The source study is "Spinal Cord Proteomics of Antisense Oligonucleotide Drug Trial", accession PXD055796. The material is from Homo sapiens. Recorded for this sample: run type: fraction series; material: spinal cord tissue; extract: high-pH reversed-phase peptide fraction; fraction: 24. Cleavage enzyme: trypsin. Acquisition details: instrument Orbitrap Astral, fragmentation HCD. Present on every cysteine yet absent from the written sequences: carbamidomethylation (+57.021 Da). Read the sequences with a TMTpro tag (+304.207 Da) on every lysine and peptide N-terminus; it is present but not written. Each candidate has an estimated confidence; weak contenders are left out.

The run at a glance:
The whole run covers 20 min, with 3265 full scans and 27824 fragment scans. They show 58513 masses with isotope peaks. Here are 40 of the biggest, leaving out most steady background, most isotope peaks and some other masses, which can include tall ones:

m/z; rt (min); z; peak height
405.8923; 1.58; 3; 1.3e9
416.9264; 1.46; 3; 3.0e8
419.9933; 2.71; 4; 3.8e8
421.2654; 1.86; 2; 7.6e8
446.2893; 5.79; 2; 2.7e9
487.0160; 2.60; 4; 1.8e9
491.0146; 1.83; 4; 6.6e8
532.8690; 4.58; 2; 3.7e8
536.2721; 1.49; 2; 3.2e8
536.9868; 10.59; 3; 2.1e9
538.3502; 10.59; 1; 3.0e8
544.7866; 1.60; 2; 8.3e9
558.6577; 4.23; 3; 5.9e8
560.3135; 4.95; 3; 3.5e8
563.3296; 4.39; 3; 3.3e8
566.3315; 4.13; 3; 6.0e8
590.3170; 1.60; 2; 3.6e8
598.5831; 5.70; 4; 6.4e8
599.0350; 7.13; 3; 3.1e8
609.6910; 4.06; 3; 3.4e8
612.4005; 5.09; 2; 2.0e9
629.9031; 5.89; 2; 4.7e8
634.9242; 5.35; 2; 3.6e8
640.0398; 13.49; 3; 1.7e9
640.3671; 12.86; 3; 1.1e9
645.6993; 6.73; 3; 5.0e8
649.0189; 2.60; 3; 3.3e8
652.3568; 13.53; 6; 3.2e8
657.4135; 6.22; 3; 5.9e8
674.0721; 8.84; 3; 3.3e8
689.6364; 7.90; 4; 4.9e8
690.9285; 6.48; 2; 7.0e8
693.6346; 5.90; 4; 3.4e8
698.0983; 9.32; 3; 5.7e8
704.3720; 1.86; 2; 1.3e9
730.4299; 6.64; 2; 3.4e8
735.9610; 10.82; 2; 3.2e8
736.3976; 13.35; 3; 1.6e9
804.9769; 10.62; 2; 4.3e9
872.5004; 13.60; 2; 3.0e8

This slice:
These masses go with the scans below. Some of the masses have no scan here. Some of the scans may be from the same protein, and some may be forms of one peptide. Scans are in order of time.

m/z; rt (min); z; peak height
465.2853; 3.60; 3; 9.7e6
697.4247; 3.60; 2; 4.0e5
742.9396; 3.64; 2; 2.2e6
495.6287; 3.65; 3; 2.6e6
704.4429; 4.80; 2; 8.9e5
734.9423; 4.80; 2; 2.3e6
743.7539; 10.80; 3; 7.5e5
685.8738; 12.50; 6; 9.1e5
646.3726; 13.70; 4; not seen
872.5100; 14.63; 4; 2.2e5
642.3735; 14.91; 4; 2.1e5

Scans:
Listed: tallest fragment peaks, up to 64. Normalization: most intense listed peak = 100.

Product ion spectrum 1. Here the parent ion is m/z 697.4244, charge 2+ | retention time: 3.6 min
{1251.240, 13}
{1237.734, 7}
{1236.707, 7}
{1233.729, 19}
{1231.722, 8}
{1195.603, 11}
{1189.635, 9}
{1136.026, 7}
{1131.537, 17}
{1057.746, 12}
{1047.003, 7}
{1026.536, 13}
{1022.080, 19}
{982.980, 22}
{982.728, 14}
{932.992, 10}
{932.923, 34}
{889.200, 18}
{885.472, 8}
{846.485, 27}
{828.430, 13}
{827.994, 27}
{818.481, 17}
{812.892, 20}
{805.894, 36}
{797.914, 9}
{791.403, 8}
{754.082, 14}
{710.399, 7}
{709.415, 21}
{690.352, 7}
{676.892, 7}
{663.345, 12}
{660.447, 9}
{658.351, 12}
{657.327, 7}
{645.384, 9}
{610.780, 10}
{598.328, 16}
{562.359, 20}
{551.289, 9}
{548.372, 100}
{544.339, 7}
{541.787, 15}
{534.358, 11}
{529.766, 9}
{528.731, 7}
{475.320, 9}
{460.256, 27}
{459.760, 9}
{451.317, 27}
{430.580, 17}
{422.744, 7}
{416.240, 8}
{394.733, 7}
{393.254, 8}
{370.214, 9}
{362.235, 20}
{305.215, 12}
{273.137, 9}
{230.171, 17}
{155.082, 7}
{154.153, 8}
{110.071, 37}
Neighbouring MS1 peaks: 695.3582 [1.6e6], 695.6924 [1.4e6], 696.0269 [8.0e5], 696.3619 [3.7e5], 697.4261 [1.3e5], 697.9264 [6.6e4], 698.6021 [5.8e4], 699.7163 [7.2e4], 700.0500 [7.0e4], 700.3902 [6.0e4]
Peak labels: y(1) +K (451.317), y(2) +P (548.372), b(1) +G (362.235), b(2) +L (475.320), b(3) +S (562.359), b(4) +F (709.415), b(5) +H (846.485), b(3)-H2O (544.339), a(3) (534.358), a(5) (818.481), imm(H) (110.071), intact tag (305.215)
Sequences that fit:
#1 GLSFHPK 95%
Source protein: Coatomer subunit alpha (COPA, P53621)

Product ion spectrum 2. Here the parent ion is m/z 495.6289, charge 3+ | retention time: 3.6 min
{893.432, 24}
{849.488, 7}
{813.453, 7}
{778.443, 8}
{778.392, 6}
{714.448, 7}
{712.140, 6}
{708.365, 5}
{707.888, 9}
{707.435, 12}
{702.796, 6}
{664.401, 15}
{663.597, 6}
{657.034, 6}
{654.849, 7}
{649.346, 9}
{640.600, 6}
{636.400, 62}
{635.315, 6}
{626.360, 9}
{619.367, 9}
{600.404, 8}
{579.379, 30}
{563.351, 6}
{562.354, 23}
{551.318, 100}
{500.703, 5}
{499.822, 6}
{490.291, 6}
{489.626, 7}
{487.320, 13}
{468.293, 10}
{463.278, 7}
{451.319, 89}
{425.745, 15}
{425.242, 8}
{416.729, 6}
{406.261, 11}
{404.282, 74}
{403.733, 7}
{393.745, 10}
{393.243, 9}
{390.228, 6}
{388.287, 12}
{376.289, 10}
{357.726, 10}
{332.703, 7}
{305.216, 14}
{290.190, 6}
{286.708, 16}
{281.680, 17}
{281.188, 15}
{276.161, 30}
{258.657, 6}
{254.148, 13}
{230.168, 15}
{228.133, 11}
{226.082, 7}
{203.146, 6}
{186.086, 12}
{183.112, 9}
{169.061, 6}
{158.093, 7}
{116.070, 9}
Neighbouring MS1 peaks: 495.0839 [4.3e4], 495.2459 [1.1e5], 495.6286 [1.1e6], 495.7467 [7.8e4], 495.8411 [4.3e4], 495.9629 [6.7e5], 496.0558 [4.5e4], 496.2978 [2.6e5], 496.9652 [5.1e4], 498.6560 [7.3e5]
Peak labels: y(1) +K (451.319), y(2) +Q (579.379), y(2)²⁺ (290.190), y(3) +G (636.400), y(4) +A (707.435), b(1) +V (404.282), b(2) +M[Oxidation] (551.318), b(3) +L (664.401), b(4) +N (778.443), b(5) +A (849.488), y(2)-NH3 (562.354), y(2)-NH3²⁺ (281.680), y(3)-NH3 (619.367), b(2)-CH4SO (487.320), b(3)-CH4SO (600.404), b(4)-CH4SO (714.448), a(1) (376.289), precursor-H2O³⁺ (489.626), internal NA-CO (158.093), internal NA (186.086), internal LN (228.133), intact tag (305.216)
Sequences that fit:
#1 VM[Oxidation]LNAGQK 99%
Source protein: Tensin-1 (TNS1, Q9HBL0)

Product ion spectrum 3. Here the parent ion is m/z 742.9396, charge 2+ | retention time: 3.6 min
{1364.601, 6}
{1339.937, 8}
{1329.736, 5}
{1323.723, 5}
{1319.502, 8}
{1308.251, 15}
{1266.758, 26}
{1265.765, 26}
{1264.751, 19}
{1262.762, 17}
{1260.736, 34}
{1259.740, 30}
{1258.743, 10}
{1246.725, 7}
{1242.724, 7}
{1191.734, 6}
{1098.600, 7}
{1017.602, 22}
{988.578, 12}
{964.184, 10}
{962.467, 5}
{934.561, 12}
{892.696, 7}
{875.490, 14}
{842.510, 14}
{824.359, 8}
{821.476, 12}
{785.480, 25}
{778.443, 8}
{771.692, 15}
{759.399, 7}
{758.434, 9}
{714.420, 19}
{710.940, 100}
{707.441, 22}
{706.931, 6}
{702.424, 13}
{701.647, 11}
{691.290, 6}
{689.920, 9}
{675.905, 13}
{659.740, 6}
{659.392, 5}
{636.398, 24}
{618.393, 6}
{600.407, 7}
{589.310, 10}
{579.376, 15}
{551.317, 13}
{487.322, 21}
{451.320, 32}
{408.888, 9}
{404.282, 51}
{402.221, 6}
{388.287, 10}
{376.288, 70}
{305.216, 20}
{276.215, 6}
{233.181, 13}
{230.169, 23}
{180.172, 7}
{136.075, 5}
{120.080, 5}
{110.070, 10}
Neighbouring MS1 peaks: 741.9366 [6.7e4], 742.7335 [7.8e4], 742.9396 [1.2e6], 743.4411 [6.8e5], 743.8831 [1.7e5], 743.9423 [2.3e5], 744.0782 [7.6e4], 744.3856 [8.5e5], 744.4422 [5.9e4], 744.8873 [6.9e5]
Same neutral mass as scan 2, at another charge and at about the same time. The peaks in common include scan 2's b(1), b(2), b(4), y(1), y(2), y(3) and y(4).
Peak labels: y(1) +K (451.320), y(2) +Q (579.376), y(3) +G (636.398), y(4) +A (707.441), y(5) +N (821.476), y(6) +L (934.561), b(1) +V (404.282), b(2) +M[Oxidation] (551.317), b(4) +LN (778.443), y(7)-CH4SO (1017.602), b(5)-CH4SO (785.480), a(1) (376.288), precursor-CH4SO²⁺ (710.940), intact tag (305.216)
Sequences that fit:
#1 VM[Oxidation]LNAGQK 99%
Source protein: Tensin-1 (TNS1, Q9HBL0)

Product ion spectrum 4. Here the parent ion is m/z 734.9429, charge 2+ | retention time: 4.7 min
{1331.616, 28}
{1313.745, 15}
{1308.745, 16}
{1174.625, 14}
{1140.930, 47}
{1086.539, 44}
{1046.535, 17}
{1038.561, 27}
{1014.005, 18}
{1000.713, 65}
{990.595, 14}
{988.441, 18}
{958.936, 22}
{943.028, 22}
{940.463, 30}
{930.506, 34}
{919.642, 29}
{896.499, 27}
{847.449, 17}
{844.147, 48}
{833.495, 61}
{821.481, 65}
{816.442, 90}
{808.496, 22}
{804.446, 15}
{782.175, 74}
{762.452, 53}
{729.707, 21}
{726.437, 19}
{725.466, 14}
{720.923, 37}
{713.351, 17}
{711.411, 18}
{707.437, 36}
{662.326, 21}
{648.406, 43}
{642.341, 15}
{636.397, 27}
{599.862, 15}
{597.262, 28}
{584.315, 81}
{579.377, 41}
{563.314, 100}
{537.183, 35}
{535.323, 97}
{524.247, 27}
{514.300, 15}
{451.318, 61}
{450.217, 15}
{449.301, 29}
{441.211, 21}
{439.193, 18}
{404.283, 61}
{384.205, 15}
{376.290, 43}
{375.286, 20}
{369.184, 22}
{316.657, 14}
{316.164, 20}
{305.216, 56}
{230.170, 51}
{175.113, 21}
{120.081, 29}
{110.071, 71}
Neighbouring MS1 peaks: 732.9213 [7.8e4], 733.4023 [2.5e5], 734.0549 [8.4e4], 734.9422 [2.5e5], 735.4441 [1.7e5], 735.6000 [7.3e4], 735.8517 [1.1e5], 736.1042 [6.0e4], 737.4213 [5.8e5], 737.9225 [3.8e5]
Against scan 3, this peptide measures about 15.99 Da lighter. Shared peaks include that scan's b(1), y(1), y(2), y(3), y(4) and y(5). Shifted by that mass: that scan's b(2) to 535.323, b(4) to 762.452.
Peak labels: y(1) +K (451.318), y(2) +Q (579.377), y(3) +G (636.397), y(4) +A (707.437), y(5) +N (821.481), b(1) +V (404.283), b(2) +M (535.323), b(3) +L (648.406), b(4) +N (762.452), b(5) +A (833.495), y(5)-NH3 (804.446), a(1) (376.290), precursor-NH3²⁺ (726.437), intact tag (305.216)
Sequences that fit:
#1 VMLNAGQK 99%
Source protein: Tensin-1 (TNS1, Q9HBL0)

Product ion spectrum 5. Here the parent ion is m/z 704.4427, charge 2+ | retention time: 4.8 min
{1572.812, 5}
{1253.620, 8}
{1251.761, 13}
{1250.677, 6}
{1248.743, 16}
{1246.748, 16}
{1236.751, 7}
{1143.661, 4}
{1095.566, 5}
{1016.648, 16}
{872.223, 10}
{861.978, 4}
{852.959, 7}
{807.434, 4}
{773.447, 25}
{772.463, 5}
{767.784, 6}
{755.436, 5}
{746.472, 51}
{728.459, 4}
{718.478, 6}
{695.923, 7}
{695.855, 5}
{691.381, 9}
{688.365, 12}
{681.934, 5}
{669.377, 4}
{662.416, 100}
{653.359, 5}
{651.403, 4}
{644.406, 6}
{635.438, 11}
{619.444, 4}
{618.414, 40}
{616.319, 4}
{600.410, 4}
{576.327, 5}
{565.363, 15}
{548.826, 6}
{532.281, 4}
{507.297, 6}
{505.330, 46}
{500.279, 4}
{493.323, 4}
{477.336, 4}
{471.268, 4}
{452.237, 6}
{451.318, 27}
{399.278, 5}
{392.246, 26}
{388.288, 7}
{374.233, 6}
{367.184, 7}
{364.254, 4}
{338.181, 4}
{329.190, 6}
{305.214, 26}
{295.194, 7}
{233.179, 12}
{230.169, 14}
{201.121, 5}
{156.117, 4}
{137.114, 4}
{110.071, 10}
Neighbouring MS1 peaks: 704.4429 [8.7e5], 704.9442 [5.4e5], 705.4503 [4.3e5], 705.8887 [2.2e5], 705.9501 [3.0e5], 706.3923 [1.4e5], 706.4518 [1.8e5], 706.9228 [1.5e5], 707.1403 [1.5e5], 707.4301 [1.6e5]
Peak labels: y(1) +K (451.318), y(2) +N (565.363), y(3) +P (662.416), y(6) +LLQ (1016.648), b(1) +S (392.246), b(2) +L (505.330), b(3) +L (618.414), b(4) +Q (746.472), y(3)-H2O (644.406), y(4)-H2O (772.463), y(4)-NH3 (773.447), b(3)-H2O (600.410), b(4)-H2O (728.459), a(1) (364.254), a(2) (477.336), a(4) (718.478), intact tag (305.214)
Sequences that fit:
#1 SLLQPNK 99%
Source protein: Complement component C8 alpha chain (C8A, P07357)

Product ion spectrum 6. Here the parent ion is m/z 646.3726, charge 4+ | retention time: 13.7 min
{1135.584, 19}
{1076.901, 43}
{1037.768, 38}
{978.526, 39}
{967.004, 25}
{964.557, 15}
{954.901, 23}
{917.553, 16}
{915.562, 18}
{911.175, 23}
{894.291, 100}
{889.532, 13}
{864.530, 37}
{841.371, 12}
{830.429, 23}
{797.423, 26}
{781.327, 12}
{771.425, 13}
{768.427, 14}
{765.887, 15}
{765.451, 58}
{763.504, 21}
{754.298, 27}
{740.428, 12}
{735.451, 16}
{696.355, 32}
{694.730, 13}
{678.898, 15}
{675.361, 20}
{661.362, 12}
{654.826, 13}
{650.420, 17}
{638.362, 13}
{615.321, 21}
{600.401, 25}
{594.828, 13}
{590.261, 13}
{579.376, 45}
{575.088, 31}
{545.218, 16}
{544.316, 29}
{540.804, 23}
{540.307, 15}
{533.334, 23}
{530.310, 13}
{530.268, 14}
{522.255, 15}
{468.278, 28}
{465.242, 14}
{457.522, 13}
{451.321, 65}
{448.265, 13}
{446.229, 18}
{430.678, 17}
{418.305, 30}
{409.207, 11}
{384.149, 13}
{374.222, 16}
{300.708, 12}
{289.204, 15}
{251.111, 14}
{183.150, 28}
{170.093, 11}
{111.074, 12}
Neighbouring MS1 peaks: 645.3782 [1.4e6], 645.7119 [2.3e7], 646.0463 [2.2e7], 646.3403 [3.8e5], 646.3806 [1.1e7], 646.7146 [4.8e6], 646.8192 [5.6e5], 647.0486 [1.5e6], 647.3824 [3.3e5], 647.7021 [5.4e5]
Peak labels: y(1) +K (451.321), y(2) +Q (579.376), y(3) +A (650.420), y(4) +L (763.504), b(1) +I (418.305), b(4) +LSM[Oxidation] (765.451), b(5) +V (864.530), b(3)-H2O (600.401)
Sequences that fit:
#1 ILSM[Oxidation]VNTDDVNAIILAQK 90%
Source protein: KxDL motif-containing protein 1 (KXD1, Q9BQD3)

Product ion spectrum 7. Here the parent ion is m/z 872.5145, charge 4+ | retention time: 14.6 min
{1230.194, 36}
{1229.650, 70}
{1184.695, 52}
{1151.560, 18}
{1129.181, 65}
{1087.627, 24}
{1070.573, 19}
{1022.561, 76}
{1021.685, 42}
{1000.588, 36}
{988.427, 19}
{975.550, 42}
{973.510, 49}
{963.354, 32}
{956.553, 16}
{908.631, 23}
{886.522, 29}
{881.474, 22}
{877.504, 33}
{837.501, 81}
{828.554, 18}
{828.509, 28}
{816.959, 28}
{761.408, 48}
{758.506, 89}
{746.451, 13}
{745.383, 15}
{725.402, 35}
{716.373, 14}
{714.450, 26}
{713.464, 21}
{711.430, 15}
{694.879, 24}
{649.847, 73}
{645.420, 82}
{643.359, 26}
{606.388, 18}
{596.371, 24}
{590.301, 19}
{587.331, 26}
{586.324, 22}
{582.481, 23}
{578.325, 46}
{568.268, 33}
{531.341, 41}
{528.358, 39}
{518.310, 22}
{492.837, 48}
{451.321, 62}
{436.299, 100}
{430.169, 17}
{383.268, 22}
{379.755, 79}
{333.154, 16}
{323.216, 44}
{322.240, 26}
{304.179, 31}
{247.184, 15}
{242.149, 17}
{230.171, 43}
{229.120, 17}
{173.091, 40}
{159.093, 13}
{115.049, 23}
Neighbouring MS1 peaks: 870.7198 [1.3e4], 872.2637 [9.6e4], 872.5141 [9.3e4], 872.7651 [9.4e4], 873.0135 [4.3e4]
Peak labels: y(1) +K (451.321), y(3) +YV (713.464), y(7) (1087.627), y(8) +P (1184.695), y(10)²⁺ +GK (837.501), b(3) +LNI (645.420), b(4) +I (758.506), y(6)-H2O (956.553), y(10)-H2O²⁺ (828.509), y(11)-NH3²⁺ (886.522), internal GAI (242.149)
Sequences that fit:
#1 LNIIIIAEGAIDRN[Deamidated]GKPISSSYVK selected as M+2 80%
#2 something unlisted 20%
Source protein: ATP-dependent 6-phosphofructokinase, liver type (PFKL, P17858), if the peptide is right

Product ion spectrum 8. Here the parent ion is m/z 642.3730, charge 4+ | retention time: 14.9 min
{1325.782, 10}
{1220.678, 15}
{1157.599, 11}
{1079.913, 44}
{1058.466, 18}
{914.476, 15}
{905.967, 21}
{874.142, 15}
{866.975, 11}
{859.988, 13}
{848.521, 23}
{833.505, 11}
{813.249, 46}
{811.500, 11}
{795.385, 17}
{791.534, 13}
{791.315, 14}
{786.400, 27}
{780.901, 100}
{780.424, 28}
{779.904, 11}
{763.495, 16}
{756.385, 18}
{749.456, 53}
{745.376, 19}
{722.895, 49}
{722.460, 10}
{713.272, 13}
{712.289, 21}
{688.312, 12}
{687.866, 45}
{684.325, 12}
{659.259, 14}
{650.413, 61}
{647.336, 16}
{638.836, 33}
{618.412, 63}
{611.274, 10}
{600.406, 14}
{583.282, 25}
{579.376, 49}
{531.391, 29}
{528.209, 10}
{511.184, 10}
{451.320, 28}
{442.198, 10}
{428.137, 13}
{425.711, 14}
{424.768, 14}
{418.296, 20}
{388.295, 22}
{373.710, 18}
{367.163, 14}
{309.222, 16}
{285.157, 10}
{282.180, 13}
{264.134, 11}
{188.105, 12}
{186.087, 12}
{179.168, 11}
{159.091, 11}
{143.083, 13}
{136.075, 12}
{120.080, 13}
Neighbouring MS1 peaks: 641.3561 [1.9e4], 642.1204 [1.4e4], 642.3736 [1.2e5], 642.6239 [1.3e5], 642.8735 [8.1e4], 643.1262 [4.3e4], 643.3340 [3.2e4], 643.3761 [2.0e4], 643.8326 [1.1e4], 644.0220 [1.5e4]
Relative to scan 6, the neutral mass is about 16.00 Da lighter. Shared peaks include that scan's b(1), y(1), y(2), y(3) and y(4). Shifted by that mass: that scan's b(4) to 749.456, b(5) to 848.521.
Peak labels: y(1) +K (451.320), y(2) +Q (579.376), y(3) +A (650.413), y(4) +L (763.495), y(13)²⁺ (859.988), b(1) +I (418.296), b(3) +LS (618.412), b(4) +M (749.456), b(5) +V (848.521), b(3)-H2O (600.406), internal VNA (285.157)
Sequences that fit:
#1 ILSMVNTDDVNAIILAQK 99%
Source protein: KxDL motif-containing protein 1 (KXD1, Q9BQD3)

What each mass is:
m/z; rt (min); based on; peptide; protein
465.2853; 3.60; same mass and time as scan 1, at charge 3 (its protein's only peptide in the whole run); GLSFHPK; COPA (rests on one peptide)
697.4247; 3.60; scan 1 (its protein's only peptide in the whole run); GLSFHPK; COPA (rests on one peptide)
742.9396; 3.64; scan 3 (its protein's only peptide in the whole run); VM[Oxidation]LNAGQK; TNS1 (rests on one peptide)
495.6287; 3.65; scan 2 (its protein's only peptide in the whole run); VM[Oxidation]LNAGQK; TNS1 (rests on one peptide)
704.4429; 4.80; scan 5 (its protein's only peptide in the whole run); SLLQPNK; C8A (rests on one peptide)
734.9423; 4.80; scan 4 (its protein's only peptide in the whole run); VMLNAGQK; TNS1 (rests on one peptide)
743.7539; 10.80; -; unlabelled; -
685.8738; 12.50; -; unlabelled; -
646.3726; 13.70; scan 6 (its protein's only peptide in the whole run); ILSM[Oxidation]VNTDDVNAIILAQK; KXD1 (rests on one peptide)
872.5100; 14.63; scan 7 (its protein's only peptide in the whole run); LNIIIIAEGAIDRN[Deamidated]GKPISSSYVK selected as M+2 (uncertain); PFKL, if the peptide is right (rests on one peptide)
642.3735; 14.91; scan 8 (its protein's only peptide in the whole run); ILSMVNTDDVNAIILAQK; KXD1 (rests on one peptide)